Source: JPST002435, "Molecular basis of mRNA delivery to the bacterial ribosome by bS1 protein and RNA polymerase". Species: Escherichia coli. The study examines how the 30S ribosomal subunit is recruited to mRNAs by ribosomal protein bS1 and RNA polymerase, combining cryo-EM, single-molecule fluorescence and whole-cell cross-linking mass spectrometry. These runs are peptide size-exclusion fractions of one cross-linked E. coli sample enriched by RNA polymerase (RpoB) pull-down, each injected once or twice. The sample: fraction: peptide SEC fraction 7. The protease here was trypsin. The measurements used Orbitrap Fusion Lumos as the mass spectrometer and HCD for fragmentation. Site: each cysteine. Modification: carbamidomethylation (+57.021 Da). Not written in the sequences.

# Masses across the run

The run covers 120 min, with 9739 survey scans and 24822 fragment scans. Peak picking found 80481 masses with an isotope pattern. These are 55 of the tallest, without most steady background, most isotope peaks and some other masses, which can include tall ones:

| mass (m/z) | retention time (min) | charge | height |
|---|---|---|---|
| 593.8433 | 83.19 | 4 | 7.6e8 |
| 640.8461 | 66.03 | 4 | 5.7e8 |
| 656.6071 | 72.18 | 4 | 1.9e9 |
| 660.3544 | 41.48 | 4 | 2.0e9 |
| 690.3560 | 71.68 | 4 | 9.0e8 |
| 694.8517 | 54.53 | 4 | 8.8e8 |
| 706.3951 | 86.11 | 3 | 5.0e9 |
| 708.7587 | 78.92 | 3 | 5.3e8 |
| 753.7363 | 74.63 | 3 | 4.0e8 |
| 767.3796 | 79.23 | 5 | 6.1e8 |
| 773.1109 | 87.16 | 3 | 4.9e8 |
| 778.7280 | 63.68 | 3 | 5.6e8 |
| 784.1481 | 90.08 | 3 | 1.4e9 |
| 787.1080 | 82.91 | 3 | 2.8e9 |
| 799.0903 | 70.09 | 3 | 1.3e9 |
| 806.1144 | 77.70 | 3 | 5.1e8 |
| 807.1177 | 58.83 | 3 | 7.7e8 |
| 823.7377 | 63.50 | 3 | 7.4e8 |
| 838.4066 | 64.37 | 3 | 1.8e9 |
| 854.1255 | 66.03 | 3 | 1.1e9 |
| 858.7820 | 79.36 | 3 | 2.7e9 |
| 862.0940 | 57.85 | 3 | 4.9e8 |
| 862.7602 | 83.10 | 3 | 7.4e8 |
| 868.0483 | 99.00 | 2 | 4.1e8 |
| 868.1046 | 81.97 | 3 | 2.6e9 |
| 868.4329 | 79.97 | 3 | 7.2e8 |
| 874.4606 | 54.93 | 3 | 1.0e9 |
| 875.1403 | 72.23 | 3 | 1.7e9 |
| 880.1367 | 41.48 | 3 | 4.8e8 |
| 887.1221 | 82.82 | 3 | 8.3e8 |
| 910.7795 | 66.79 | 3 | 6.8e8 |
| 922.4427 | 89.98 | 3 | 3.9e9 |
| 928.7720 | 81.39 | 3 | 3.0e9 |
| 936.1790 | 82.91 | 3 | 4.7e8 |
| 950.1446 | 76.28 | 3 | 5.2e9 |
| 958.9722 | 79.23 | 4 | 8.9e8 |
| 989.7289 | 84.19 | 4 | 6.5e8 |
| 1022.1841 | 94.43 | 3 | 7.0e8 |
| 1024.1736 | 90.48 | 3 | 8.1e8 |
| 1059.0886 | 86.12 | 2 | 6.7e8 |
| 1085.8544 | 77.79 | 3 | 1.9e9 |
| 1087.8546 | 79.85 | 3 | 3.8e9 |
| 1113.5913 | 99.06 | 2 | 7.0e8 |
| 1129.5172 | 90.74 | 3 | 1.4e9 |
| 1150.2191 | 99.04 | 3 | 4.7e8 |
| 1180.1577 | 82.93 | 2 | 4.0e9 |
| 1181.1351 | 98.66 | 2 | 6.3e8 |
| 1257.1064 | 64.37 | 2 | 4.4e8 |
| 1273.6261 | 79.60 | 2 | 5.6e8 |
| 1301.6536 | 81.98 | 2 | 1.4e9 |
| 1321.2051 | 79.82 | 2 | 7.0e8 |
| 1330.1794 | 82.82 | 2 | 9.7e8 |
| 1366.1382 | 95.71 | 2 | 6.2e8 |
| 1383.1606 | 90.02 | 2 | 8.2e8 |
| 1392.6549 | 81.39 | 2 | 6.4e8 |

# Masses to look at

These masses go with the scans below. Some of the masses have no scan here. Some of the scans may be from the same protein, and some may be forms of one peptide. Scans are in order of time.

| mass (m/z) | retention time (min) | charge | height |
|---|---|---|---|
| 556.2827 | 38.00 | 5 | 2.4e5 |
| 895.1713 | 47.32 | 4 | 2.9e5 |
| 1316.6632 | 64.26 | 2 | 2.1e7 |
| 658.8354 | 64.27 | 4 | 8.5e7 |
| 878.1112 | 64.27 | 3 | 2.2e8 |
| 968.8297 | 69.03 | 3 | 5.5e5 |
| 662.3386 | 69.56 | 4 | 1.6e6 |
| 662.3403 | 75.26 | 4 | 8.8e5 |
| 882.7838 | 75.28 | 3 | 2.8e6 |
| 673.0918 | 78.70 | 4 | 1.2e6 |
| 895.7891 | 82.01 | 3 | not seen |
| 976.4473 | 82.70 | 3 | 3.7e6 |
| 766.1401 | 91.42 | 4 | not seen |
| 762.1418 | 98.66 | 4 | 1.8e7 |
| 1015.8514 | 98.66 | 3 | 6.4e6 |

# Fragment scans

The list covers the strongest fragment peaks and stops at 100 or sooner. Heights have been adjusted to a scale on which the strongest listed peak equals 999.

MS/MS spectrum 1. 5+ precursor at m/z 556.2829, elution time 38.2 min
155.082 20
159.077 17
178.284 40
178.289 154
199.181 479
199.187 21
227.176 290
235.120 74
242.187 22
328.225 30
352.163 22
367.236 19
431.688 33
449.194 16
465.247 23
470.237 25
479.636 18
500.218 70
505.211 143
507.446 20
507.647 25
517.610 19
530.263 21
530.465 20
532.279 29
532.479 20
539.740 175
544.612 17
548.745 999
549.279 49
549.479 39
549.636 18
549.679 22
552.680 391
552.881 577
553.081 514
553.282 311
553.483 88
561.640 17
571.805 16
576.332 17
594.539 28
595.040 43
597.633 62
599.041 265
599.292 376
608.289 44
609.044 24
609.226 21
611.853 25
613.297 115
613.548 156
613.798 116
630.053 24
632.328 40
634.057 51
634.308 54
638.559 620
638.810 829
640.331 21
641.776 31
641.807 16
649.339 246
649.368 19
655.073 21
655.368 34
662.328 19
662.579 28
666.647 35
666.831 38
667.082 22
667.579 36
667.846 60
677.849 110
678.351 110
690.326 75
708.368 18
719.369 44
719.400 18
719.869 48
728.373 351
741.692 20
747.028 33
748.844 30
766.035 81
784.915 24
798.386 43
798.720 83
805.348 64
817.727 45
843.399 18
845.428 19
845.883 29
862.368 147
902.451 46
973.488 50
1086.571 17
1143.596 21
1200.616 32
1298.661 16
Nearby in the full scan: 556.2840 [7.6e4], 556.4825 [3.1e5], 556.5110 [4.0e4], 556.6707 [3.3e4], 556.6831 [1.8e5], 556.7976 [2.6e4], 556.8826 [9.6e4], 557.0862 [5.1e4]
Best hit: LLTGPGGLAGHIGHTLADPHGPVCGCGR
Match confidence: very high, 99%
Source protein: N-acetylmannosamine kinase (nanK, Q8X9H0)
Fragment assignments:
548.745: y10²⁺
552.881: precursor-NH3⁵⁺
553.081: precursor-NH3⁵⁺ iso1
199.181: a2
552.680: precursor-H2O⁵⁺
553.282: precursor-NH3⁵⁺ iso2
227.176: b2
862.368: y8
553.483: precursor-NH3⁵⁺ iso3
798.720: y24³⁺ iso1
766.035: y23³⁺
690.326: y20³⁺
500.218: y9²⁺
805.348: y7
798.386: y24³⁺
666.647: y19³⁺
747.028: y22³⁺
431.688: y8²⁺
641.776: y12²⁺
328.225: b3
748.844: y14²⁺
845.883: y16²⁺
609.226: y5
367.236: b4-H2O
449.194: y4

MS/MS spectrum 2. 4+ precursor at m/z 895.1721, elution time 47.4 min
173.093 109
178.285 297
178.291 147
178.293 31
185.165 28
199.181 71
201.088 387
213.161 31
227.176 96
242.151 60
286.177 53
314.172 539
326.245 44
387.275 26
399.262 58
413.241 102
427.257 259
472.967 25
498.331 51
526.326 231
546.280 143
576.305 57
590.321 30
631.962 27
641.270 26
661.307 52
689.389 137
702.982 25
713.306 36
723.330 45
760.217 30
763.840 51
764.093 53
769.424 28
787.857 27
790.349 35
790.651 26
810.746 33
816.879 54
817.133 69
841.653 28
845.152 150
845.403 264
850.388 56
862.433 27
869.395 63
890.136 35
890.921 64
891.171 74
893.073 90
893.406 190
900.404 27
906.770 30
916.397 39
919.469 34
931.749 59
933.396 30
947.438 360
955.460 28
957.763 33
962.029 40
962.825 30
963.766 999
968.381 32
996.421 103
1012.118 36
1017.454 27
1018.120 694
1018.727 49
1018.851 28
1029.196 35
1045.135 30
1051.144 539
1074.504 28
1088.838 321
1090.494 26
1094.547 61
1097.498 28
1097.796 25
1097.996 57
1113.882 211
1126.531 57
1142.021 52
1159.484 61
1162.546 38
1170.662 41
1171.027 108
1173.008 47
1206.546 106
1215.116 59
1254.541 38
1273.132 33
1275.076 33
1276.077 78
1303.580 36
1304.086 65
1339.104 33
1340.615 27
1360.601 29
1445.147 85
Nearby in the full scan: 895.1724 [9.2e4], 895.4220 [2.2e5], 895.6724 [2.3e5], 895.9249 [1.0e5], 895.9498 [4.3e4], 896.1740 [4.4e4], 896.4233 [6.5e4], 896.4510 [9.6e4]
Best hit: AEIIVYPDAGHAFNADYRPSYHAASAEDGWQR
Match confidence: very high, 99%
Source protein: Putative carboxymethylenebutenolidase (ysgA, Q8X8L4)
Fragment assignments:
963.766: y26³⁺
1018.120: y27³⁺
314.172: b3
1051.144: y28³⁺
201.088: b2
947.438: y16²⁺
1088.838: y29³⁺
845.403: y30⁴⁺ iso1
427.257: b4
526.326: b5
893.406: y24³⁺ iso1
845.152: y30⁴⁺
546.280: y4
689.389: b6
173.093: a2
1171.027: y20²⁺
1206.546: y21²⁺
227.176: int. II
893.073: y24³⁺
1445.147: y26²⁺
891.171: precursor-NH3⁴⁺ iso1
199.181: int. II-CO
817.133: y29⁴⁺ iso1
1304.086: y23²⁺ iso1
890.921: precursor-NH3⁴⁺
869.395: y23³⁺
399.262: a4
1126.531: y30³⁺
1097.996: y19²⁺ iso1
850.388: y22³⁺
816.879: y29⁴⁺
286.177: a3
661.307: y5
498.331: a5
326.245: int. IIV
1303.580: y23²⁺
790.349: y6
1339.104: y24²⁺
1275.076: y22²⁺
213.161: int. IV
185.165: int. IV-CO
1097.498: y19²⁺
631.962: y16³⁺
787.857: y14²⁺
1090.494: y10

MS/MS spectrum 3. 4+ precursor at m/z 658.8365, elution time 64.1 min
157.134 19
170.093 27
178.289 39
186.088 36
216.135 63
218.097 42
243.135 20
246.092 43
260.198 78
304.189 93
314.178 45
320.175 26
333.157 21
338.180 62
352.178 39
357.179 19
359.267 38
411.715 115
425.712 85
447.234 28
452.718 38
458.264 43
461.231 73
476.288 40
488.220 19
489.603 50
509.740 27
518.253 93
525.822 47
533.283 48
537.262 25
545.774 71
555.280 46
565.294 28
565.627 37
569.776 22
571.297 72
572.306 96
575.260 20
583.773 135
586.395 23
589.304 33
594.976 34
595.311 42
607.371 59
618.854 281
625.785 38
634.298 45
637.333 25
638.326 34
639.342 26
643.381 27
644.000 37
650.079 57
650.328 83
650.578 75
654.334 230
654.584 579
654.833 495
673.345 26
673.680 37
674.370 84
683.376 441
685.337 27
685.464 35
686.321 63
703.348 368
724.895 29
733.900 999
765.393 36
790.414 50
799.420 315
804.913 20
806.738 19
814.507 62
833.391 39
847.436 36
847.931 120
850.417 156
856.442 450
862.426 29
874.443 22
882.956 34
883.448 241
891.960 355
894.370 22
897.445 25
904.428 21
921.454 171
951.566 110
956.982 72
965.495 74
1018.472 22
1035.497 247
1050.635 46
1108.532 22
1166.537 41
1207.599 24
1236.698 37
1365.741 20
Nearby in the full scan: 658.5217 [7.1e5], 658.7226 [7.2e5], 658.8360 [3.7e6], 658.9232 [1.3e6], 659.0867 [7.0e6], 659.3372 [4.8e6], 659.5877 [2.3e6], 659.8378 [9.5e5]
Best hit: SKLENMFANMTEGEVHEVNIVLK
Match confidence: very high, 99%
Source protein: Translation initiation factor IF-2 (infB, P0A706)
Fragment assignments:
733.900: y13²⁺
654.584: precursor-NH3⁴⁺
654.833: precursor-NH3⁴⁺ iso1
856.442: y15²⁺
683.376: y12²⁺
703.348: b6
891.960: y16²⁺
799.420: y14²⁺
618.854: y11²⁺
1035.497: b9
883.448: y16-NH3²⁺
654.334: precursor-H2O⁴⁺
921.454: b8
850.417: b7
583.773: b10²⁺
847.931: y15-NH3²⁺
951.566: y8
572.306: b5
518.253: b9²⁺
425.712: b7²⁺
674.370: y12-H2O²⁺
260.198: y2
965.495: y17²⁺
461.231: b8²⁺
956.982: y17-NH3²⁺
571.297: y15³⁺
686.321: b6-NH3
216.135: b2
814.507: y7
790.414: y14-H2O²⁺
489.603: y13³⁺
533.283: y14³⁺
525.822: y9²⁺
1050.635: y9
555.280: b5-NH3
634.298: b11²⁺
458.264: b4
246.092: int. NM
595.311: y16³⁺ iso1
218.097: int. NM-CO
1166.537: b10
476.288: y8²⁺
833.391: b7-NH3
352.178: b6²⁺
452.718: b8-NH3²⁺
625.785: b11-NH3²⁺
359.267: y3
644.000: y17³⁺
1236.698: y11
847.436: y15-H2O²⁺
186.088: int. AN
685.464: y6
594.976: y16³⁺
882.956: y16-H2O²⁺
724.895: y13-H2O²⁺
509.740: b9-NH3²⁺
685.337: b6-H2O
586.395: y5
1018.472: b9-NH3
333.157: int. FAN
904.428: b8-NH3
1365.741: y12
575.260: b10-NH3²⁺
243.135: int. LE
488.220: int. LENM
357.179: int. LEN

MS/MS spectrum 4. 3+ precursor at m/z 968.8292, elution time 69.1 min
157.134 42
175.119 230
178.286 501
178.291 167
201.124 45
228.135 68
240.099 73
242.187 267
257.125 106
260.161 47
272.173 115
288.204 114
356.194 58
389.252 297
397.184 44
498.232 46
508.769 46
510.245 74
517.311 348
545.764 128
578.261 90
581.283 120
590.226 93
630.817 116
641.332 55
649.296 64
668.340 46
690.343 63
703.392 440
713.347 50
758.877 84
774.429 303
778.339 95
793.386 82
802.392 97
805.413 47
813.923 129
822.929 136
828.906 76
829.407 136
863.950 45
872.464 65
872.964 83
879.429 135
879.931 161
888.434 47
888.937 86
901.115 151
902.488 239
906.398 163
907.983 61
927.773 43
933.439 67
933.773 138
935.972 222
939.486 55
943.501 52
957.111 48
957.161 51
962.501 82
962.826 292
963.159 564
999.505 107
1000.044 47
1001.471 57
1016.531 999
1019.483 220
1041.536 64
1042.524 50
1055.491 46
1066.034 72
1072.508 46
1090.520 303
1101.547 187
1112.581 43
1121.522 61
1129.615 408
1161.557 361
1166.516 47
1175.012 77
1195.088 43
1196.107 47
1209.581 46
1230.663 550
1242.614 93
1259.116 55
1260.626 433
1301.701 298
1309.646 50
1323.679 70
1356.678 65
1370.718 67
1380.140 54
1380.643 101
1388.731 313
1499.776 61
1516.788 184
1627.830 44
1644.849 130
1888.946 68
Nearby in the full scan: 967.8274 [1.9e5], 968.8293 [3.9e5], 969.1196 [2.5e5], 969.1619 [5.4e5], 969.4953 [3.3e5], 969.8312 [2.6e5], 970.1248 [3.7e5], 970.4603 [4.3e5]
Best hit: FASGSQAEQLAAVQQSATINQAWQTLR
Match confidence: very high, 99%
Source protein: Co-chaperone protein HscB (hscB, P0A6M1)
Fragment assignments:
1016.531: y8
963.159: precursor-NH3³⁺
1230.663: y10
703.392: y5
1260.626: b13
1129.615: y9
1161.557: b12
517.311: y4
1388.731: y12
774.429: y6
1090.520: b11
1301.701: y11
389.252: y3
962.826: precursor-H2O³⁺
902.488: y7
175.119: y1
1019.483: b10
1516.788: y13
906.398: b9
822.929: y14²⁺
1644.849: y14
813.923: y14-H2O²⁺
288.204: y2
999.505: y8-NH3
257.125: int. QQ
778.339: b8
1242.614: b13-H2O
578.261: b6
872.964: y15²⁺ iso1
228.135: int. VQ
1888.946: b19
1370.718: y12-H2O
872.464: y15²⁺
649.296: b7
1499.776: y13-NH3
907.983: y16²⁺
356.194: int. VQQ
1001.471: b10-H2O
943.501: y17²⁺
1000.044: y18²⁺
508.769: y8²⁺
1072.508: b11-H2O
863.950: y15-NH3²⁺
1627.830: y14-NH3
1112.581: y9-NH3

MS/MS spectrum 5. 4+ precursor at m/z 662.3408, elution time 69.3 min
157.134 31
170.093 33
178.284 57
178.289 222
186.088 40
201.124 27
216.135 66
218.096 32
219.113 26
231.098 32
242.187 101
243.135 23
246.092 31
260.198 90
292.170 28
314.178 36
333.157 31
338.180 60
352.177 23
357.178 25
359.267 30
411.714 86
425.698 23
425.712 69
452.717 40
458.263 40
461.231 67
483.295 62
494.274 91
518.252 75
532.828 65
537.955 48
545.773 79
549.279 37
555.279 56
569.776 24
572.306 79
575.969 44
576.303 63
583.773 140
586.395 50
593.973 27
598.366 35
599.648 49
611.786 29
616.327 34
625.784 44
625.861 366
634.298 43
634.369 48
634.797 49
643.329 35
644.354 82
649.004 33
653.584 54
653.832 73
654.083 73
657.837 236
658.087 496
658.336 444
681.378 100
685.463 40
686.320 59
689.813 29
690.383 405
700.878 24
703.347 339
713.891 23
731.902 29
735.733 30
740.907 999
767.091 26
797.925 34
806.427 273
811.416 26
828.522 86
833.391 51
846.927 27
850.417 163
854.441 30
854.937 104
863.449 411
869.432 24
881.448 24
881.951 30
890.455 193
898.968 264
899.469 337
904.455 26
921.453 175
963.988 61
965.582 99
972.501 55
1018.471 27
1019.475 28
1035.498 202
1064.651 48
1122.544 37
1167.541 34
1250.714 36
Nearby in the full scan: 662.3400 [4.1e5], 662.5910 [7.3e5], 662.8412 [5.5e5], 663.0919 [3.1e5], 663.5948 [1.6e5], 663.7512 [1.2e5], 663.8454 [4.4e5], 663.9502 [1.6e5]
Against scan 3, this peptide measures about 14.02 Da heavier. Recurring here: scan 3's b9, b9²⁺, b10²⁺, b11²⁺, y2, y3, y5 and y6. Moved by the same mass, divided by the ion's charge: that scan's y7 to 828.522, y8 to 965.582, y8²⁺ to 483.295, y9 to 1064.651, y9²⁺ to 532.828.
Best hit: SKLENMFANMTEGEVHE[Methyl]VNIVLK
Match confidence: high, 90%
Source protein: Translation initiation factor IF-2 (infB, P0A706)
Fragment assignments:
740.907: y13²⁺
658.087: precursor-NH3⁴⁺
658.336: precursor-NH3⁴⁺ iso1
863.449: y15²⁺
690.383: y12²⁺
625.861: y11²⁺
703.347: b6
899.469: y16²⁺ iso1
806.427: y14²⁺
898.968: y16²⁺
657.837: precursor-H2O⁴⁺
1035.498: b9
890.455: y16-NH3²⁺
921.453: b8
850.417: b7
583.773: b10²⁺
854.937: y15-NH3²⁺
242.187: y2-H2O
681.378: y12-H2O²⁺
965.582: y8
494.274: y13³⁺
260.198: y2
828.522: y7
572.306: b5
518.252: b9²⁺
425.712: b7²⁺
461.231: b8²⁺
216.135: b2
532.828: y9²⁺
576.303: y15³⁺ iso1
483.295: y8²⁺
963.988: y17-NH3²⁺
686.320: b6-NH3
555.279: b5-NH3
972.501: y17²⁺
833.391: b7-NH3
586.395: y5
634.797: b11²⁺ iso1
599.648: y16³⁺
537.955: y14³⁺
1064.651: y9
625.784: b11-NH3²⁺
575.969: y15³⁺
634.298: b11²⁺
458.263: b4
452.717: b8-NH3²⁺
186.088: int. AN
685.463: y6
1250.714: y11
231.098: int. TE
218.096: int. NM-CO
246.092: int. NM
333.157: int. FAN
359.267: y3
854.441: y15-H2O²⁺
689.813: b12-H2O²⁺
731.902: y13-H2O²⁺
1019.475: b9-NH3 iso1
1018.471: b9-NH3
219.113: int. FA
357.178: int. LEN
352.177: b6²⁺
243.135: int. LE

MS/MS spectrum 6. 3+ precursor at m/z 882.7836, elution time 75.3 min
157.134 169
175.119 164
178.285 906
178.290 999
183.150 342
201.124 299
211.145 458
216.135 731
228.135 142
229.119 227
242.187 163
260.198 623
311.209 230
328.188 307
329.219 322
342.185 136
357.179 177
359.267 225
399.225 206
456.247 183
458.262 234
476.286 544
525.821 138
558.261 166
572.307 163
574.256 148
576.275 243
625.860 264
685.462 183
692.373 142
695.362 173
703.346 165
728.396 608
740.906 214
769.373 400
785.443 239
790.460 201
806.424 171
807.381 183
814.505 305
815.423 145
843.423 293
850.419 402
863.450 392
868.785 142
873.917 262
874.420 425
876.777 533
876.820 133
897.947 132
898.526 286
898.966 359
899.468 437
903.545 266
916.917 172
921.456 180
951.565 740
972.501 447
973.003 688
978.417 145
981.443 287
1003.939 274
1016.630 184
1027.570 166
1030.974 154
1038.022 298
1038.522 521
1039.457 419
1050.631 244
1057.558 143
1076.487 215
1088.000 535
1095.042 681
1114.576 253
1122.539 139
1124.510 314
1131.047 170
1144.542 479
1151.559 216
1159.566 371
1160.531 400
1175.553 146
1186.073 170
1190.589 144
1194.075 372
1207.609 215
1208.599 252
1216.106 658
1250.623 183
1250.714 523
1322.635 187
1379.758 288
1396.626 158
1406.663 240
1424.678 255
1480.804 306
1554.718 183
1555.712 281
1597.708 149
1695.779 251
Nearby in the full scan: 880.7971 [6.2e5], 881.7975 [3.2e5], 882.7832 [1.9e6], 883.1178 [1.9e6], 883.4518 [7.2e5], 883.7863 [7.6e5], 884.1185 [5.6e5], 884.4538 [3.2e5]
Same neutral mass as scan 5, in a different charge state, but 6 min later. A modification may sit on another residue here, which would move the fragments between the two sites. The peaks in common include scan 5's y6, y11, y11²⁺, y13²⁺, y14²⁺, y15²⁺, y16²⁺ and y17²⁺.
Best hit: SKLENMFANMTEGE[Methyl]VHEVNIVLK
Match confidence: high, 90%
Source protein: Translation initiation factor IF-2 (infB, P0A706)
Fragment assignments:
951.565: y8
216.135: b2
973.003: y17²⁺ iso1
1095.042: y19²⁺
1216.106: y21²⁺
260.198: y2
476.286: y8²⁺
1088.000: b19²⁺
876.777: precursor-H2O³⁺
1250.714: y11
1038.522: y18²⁺ iso1
1144.542: b20²⁺
972.501: y17²⁺
899.468: y16²⁺ iso1
850.419: b7
863.450: y15²⁺
1194.075: b21²⁺
1159.566: y20²⁺
898.966: y16²⁺
329.219: b3
1480.804: y13
814.505: y7
201.124: int. EV-CO
1038.022: y18²⁺
1379.758: y12
981.443: b17²⁺
625.860: y11²⁺
1695.779: b15
1050.631: y9
458.262: b4
311.209: b3-H2O
229.119: int. EV
359.267: y3
740.906: y13²⁺
456.247: int. EVNI
685.462: y6
1250.623: b22²⁺
921.456: b8
357.179: int. LEN
916.917: b16²⁺
806.424: y14²⁺
703.346: b6
572.307: b5
242.187: y2-H2O
1396.626: b12
1030.974: b18²⁺
228.135: int. NI
525.821: y9²⁺

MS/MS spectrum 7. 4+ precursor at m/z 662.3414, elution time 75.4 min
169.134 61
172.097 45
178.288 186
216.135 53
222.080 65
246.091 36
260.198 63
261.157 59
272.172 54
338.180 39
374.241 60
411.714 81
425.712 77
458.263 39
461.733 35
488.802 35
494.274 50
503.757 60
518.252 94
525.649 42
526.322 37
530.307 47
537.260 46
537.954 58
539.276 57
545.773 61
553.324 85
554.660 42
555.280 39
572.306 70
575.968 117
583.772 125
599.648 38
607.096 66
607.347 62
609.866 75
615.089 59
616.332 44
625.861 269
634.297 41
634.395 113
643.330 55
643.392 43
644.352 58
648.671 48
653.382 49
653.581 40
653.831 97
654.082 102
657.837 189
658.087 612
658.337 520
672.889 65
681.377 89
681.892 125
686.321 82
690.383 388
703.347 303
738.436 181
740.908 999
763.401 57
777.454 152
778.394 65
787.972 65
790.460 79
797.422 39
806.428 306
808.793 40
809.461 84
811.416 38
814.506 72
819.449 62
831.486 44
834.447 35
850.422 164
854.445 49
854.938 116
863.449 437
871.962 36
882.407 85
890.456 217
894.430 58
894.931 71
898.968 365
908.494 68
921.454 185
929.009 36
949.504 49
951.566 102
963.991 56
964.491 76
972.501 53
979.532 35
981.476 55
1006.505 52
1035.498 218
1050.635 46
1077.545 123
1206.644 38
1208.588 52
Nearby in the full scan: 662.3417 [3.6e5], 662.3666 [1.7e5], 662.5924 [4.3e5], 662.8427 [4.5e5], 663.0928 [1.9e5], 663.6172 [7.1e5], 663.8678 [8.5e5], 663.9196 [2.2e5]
Same precursor as scan 5, but 6 min later. A modification may sit on another residue here, which would move the fragments between the two sites. The peaks in common include that scan's y13³⁺, y14²⁺, y14³⁺, y15²⁺, y15³⁺, y16²⁺, y16³⁺ and y17²⁺.
Best hit: SKLENMFANMTEGE[Methyl]VHEVNIVLK
Match confidence: high, 85%
Source protein: Translation initiation factor IF-2 (infB, P0A706)
Fragment assignments:
740.908: y13²⁺
658.087: precursor-NH3⁴⁺
658.337: precursor-NH3⁴⁺ iso1
863.449: y15²⁺
690.383: y12²⁺
898.968: y16²⁺
806.428: y14²⁺
703.347: b6
625.861: y11²⁺
1035.498: b9
890.456: y16-NH3²⁺
657.837: precursor-H2O⁴⁺
921.454: b8
850.422: b7
583.772: b10²⁺
575.968: y15³⁺
854.938: y15-NH3²⁺
951.566: y8
518.252: b9²⁺
681.377: y12-H2O²⁺
686.321: b6-NH3
425.712: b7²⁺
964.491: y17-NH3²⁺ iso1
814.506: y7
572.306: b5
260.198: y2
537.954: y14³⁺
963.991: y17-NH3²⁺
972.501: y17²⁺
216.135: b2
494.274: y13³⁺
854.445: y15-H2O²⁺
648.671: y17³⁺
1050.635: y9
634.297: b11²⁺
555.280: b5-NH3
458.263: b4
797.422: y14-H2O²⁺
599.648: y16³⁺
246.091: int. NM

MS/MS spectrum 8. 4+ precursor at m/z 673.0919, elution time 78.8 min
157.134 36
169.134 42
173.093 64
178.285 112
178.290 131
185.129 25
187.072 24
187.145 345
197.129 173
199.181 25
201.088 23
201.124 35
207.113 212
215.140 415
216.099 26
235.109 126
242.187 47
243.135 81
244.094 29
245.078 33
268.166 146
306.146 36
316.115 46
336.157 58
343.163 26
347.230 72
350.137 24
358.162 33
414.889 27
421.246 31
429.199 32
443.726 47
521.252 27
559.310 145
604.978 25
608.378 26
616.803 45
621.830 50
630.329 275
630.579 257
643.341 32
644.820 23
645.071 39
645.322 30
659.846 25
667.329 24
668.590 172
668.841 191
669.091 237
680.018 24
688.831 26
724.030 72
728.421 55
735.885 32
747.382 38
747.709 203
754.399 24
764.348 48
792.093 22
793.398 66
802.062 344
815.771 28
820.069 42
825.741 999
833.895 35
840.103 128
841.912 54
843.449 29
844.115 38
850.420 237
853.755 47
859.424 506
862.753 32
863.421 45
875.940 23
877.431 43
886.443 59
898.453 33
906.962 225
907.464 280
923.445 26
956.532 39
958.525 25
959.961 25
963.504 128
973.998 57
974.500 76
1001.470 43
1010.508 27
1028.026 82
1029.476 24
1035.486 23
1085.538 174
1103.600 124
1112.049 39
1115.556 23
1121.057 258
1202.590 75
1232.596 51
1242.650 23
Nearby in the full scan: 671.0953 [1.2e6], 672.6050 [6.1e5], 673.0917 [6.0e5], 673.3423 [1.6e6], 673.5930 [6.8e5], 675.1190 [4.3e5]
Best hit: ITAYADELLNDLDKLDHW[Trp->Kynurenin]PDTVK
Match confidence: high, 90%
Source protein: Leucine--tRNA ligase (leuS, P07813)
Fragment assignments:
825.741: y21³⁺
859.424: y22³⁺
215.140: b2
187.145: a2
802.062: y20³⁺
907.464: y15²⁺ iso1
1121.057: y19²⁺
669.091: precursor-NH3⁴⁺ iso1
850.420: y14²⁺
906.962: y15²⁺
207.113: int. AY-CO
747.709: y19³⁺
668.841: precursor-NH3⁴⁺
1085.538: y18²⁺
197.129: b2-H2O
668.590: precursor-H2O⁴⁺
268.166: b3-H2O
559.310: y5
963.504: y16²⁺
235.109: int. AY
1028.026: y17²⁺
243.135: int. EL
1202.590: y20²⁺
724.030: y18³⁺
347.230: y3
793.398: y13²⁺
173.093: int. TA
886.443: y7
336.157: int. TAY
841.912: y14-NH3²⁺
621.830: y10²⁺
764.348: b7
443.726: y7²⁺
242.187: int. KL
316.115: int. ADE
877.431: b8
1001.470: y8
1112.049: y19-H2O²⁺
645.071: y22⁴⁺ iso1
306.146: int. AYA
201.124: int. TV
358.162: int. DEL
898.453: y15-NH3²⁺
245.078: int. DE
429.199: int. ADEL
735.885: y12²⁺
645.322: y22⁴⁺ iso2
414.889: y10³⁺
343.163: int. LND
604.978: y15³⁺
187.072: int. AD
350.137: int. YAD
644.820: y22⁴⁺
1242.650: y10

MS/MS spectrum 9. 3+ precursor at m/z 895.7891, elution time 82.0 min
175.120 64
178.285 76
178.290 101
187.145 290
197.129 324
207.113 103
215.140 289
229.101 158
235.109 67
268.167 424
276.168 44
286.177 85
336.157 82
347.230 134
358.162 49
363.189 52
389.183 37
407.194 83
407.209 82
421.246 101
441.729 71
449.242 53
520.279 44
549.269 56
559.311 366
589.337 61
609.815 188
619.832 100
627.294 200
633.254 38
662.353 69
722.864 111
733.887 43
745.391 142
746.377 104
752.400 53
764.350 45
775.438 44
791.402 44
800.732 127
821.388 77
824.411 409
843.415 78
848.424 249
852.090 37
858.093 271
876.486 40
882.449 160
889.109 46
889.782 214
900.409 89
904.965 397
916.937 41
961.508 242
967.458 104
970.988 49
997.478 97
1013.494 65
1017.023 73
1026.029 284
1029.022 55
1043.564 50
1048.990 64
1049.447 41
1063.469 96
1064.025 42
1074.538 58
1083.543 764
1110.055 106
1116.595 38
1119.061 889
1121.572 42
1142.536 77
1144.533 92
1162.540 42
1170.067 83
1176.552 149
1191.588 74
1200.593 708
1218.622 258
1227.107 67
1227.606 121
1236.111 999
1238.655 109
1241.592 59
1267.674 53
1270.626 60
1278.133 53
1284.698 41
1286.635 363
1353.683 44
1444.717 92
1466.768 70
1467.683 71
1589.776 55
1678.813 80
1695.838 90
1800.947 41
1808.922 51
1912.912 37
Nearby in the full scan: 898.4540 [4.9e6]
Relative to scan 8, the neutral mass is about 3.99 Da lighter. Recurring here: scan 8's b2, b7, y3 and y5. Shifted by that mass, divided by the ion's charge: that scan's y7 to 882.449, y7²⁺ to 441.729, y8 to 997.478, y10 to 1238.655, y10²⁺ to 619.832.
Best hit: ITAYADELLNDLDKLDHWPDTVK
Match confidence: very high, 99%
Source protein: Leucine--tRNA ligase (leuS, P07813)
Fragment assignments:
1236.111: y21²⁺
1119.061: y19²⁺
1083.543: y18²⁺
1200.593: y20²⁺
268.167: b3-H2O
824.411: y21³⁺
904.965: y15²⁺
559.311: y5
1286.635: y22²⁺
197.129: b2-H2O
187.145: a2
215.140: b2
1026.029: y17²⁺
858.093: y22³⁺
848.424: y14²⁺
961.508: y16²⁺
889.782: precursor-H2O³⁺
882.449: y7
745.391: y6
347.230: y3
800.732: y20³⁺
1227.606: y21-NH3²⁺
1238.655: y10
1110.055: y19-H2O²⁺
207.113: int. AY-CO
421.246: a4
619.832: y10²⁺
997.478: y8
1695.838: y14
286.177: b3
407.194: int. TAYA
1170.067: b20²⁺
336.157: int. TAY
1678.813: y14-NH3
1191.588: y20-H2O²⁺
1017.023: y17-H2O²⁺
441.729: y7²⁺
1466.768: y12
235.109: int. AY
1227.107: y21-H2O²⁺
1074.538: y18-H2O²⁺
449.242: b4
1278.133: y22-NH3²⁺
1808.922: y15
358.162: int. DEL
970.988: b17²⁺
764.350: b7
520.279: b5
1353.683: y11
791.402: y13²⁺
733.887: y12²⁺
1064.025: b18²⁺
Likely also present: FLNTLYTM[Oxidation]GPSPEPNMTILWSEK, 3+, precursor 895.77. Ions: y3 363.189, y4 549.269, b5 589.337, y5 662.353, b6 752.400, y6 775.438, y7 876.486, y9 1121.572, y10 1218.622, b11 1241.592, y12 1444.717, b13 1467.683

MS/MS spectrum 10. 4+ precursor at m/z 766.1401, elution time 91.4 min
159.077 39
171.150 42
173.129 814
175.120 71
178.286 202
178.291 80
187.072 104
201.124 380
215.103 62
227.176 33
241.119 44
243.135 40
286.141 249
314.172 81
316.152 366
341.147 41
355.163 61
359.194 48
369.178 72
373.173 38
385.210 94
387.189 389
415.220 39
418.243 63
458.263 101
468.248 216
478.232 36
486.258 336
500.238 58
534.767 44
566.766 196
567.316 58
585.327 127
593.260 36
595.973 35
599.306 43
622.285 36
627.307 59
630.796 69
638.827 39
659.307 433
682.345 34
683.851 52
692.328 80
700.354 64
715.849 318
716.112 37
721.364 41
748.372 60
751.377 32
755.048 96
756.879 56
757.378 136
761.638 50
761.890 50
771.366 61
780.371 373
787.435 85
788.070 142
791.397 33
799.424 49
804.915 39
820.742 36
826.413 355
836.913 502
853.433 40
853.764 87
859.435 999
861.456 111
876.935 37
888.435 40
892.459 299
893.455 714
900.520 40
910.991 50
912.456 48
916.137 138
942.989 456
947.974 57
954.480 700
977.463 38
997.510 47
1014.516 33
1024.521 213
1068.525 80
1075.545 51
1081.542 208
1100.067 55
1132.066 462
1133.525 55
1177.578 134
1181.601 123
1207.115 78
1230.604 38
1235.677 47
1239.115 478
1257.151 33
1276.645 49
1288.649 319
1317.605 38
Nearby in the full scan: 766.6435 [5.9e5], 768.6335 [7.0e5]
Best hit: SIDAVVDVTNYVLLELGQPM[Oxidation]HAFDKDR
Match confidence: very high, 99%
Source protein: Phenylalanine--tRNA ligase beta subunit (pheT, Q8XE32)
Fragment assignments:
859.435: y22³⁺
173.129: a2
893.455: y15²⁺
954.480: y25³⁺
836.913: y14²⁺
1239.115: y21²⁺
1132.066: y19²⁺
942.989: y16²⁺
659.307: y11²⁺
387.189: b4
201.124: b2
780.371: y13²⁺
316.152: b3
826.413: y21³⁺
486.258: b5
1288.649: y22²⁺
715.849: y12²⁺
892.459: y23³⁺
286.141: int. DAV
468.248: b5-H2O
1024.521: y17²⁺
1081.542: y18²⁺
566.766: y9²⁺
788.070: y20³⁺
916.137: y24³⁺
1177.578: b11
585.327: b6
1181.601: y20²⁺
861.456: y15-CH4SO²⁺
187.072: int. DA
458.263: a5
755.048: y19³⁺
385.210: int. DAVV
314.172: int. VVD
1068.525: y9-CH4SO
1207.115: y21-CH4SO²⁺
369.178: b4-H2O
175.120: y1
630.796: y10²⁺
700.354: b7
418.243: y3
215.103: int. VD
771.366: y13-H2O²⁺
748.372: y13-CH4SO²⁺
627.307: y11-CH4SO²⁺
567.316: b6-H2O
1100.067: y19-CH4SO²⁺
683.851: y12-CH4SO²⁺
761.890: precursor-NH3⁴⁺
761.638: precursor-H2O⁴⁺
910.991: y16-CH4SO²⁺
1276.645: b12
799.424: b8
359.194: a4
534.767: y9-CH4SO²⁺
721.364: y18³⁺
888.435: y7
243.135: int. LE
415.220: int. VDVT
159.077: int. DA-CO
804.915: y14-CH4SO²⁺
1317.605: y11
1230.604: y21-NH3²⁺
716.112: y25⁴⁺
622.285: y10-NH3²⁺
478.232: int. VTNY
595.973: y15³⁺
682.345: b7-H2O
1014.516: b10
227.176: int. LL
751.377: y6

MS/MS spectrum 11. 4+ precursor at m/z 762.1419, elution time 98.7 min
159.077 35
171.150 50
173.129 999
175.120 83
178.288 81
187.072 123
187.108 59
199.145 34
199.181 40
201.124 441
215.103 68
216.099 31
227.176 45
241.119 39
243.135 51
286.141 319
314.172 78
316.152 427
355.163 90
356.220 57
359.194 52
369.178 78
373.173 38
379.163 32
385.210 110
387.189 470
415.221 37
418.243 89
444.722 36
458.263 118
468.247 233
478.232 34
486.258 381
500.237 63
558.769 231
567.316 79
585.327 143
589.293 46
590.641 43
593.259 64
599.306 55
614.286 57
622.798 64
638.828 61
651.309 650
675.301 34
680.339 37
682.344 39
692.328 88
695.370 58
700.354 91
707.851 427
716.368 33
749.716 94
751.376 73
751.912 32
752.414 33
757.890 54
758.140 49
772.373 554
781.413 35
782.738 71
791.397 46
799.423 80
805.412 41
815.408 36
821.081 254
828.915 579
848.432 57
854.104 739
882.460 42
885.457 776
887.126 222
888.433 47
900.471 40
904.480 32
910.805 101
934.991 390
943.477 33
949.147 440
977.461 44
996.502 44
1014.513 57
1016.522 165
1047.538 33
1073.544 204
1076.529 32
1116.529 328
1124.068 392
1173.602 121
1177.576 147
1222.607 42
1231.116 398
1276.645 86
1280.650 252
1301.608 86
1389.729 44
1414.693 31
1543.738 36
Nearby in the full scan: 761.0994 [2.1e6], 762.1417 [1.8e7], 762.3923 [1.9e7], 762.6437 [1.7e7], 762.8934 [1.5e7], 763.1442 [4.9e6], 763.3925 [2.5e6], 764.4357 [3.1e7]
Compared with scan 10, this peptide measures about 15.99 Da lighter. The peaks in common include scan 10's b8, b10, b11, b12, y1, y3, y6 and y7. Shifted by that mass, divided by the ion's charge: that scan's y9²⁺ to 558.769, y10²⁺ to 622.798, y11 to 1301.608, y11²⁺ to 651.309, y12²⁺ to 707.851.
Best hit: SIDAVVDVTNYVLLELGQPMHAFDKDR
Match confidence: very high, 99%
Source protein: Phenylalanine--tRNA ligase beta subunit (pheT, Q8XE32)
Fragment assignments:
173.129: a2
885.457: y15²⁺
854.104: y22³⁺
651.309: y11²⁺
828.915: y14²⁺
772.373: y13²⁺
387.189: b4
201.124: b2
949.147: y25³⁺
316.152: b3
707.851: y12²⁺
1231.116: y21²⁺
1124.068: y19²⁺
934.991: y16²⁺
486.258: b5
1116.529: y9
286.141: int. DAV
821.081: y21³⁺
1280.650: y22²⁺
468.247: b5-H2O
558.769: y9²⁺
887.126: y23³⁺
1073.544: y18²⁺
1016.522: y17²⁺
1177.576: b11
585.327: b6
187.072: int. DA
1173.602: y20²⁺
458.263: a5
385.210: int. DAVV
910.805: y24³⁺
749.716: y19³⁺
700.354: b7
418.243: y3
1301.608: y11
1276.645: b12
175.120: y1
799.423: b8
567.316: b6-H2O
369.178: b4-H2O
314.172: int. VVD
751.376: y6
782.738: y20³⁺
215.103: int. VD
622.798: y10²⁺
187.108: int. VD-CO
614.286: y10-NH3²⁺
1014.513: b10
356.220: int. LLE
757.890: precursor-NH3⁴⁺
359.194: a4
243.135: int. LE
171.150: int. VV-CO
758.140: precursor-NH3⁴⁺ iso1
888.433: y7
227.176: int. LL
996.502: b10-H2O
1389.729: b13
590.641: y15³⁺
882.460: b9-H2O
1222.607: y21-NH3²⁺
900.471: b9
199.181: int. LL-CO
682.344: b7-H2O
680.339: y5
415.221: int. VDVT
444.722: y7²⁺
1543.738: y13
159.077: int. DA-CO
781.413: b8-H2O
199.145: int. VV
478.232: int. VTNY
379.163: int. TNY
216.099: int. TN
1414.693: y12

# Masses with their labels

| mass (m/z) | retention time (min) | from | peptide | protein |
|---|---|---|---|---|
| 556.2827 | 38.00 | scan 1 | LLTGPGGLAGHIGHTLADPHGPVCGCGR | nanK |
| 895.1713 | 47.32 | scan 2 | AEIIVYPDAGHAFNADYRPSYHAASAEDGWQR | ysgA |
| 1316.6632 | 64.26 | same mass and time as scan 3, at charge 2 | SKLENMFANMTEGEVHEVNIVLK | infB |
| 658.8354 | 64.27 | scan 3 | SKLENMFANMTEGEVHEVNIVLK | infB |
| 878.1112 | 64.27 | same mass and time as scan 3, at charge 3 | SKLENMFANMTEGEVHEVNIVLK | infB |
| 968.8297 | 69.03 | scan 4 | FASGSQAEQLAAVQQSATINQAWQTLR | hscB |
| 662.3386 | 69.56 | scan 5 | SKLENMFANMTEGEVHE[Methyl]VNIVLK | infB |
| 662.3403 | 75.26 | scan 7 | SKLENMFANMTEGE[Methyl]VHEVNIVLK | infB |
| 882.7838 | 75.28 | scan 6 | SKLENMFANMTEGE[Methyl]VHEVNIVLK | infB |
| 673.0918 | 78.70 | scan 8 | ITAYADELLNDLDKLDHW[Trp->Kynurenin]PDTVK | leuS |
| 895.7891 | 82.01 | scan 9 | ITAYADELLNDLDKLDHWPDTVK | leuS |
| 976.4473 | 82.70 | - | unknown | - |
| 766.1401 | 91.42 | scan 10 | SIDAVVDVTNYVLLELGQPM[Oxidation]HAFDKDR | pheT |
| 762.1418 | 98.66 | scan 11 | SIDAVVDVTNYVLLELGQPMHAFDKDR | pheT |
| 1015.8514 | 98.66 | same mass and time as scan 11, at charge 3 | SIDAVVDVTNYVLLELGQPMHAFDKDR | pheT |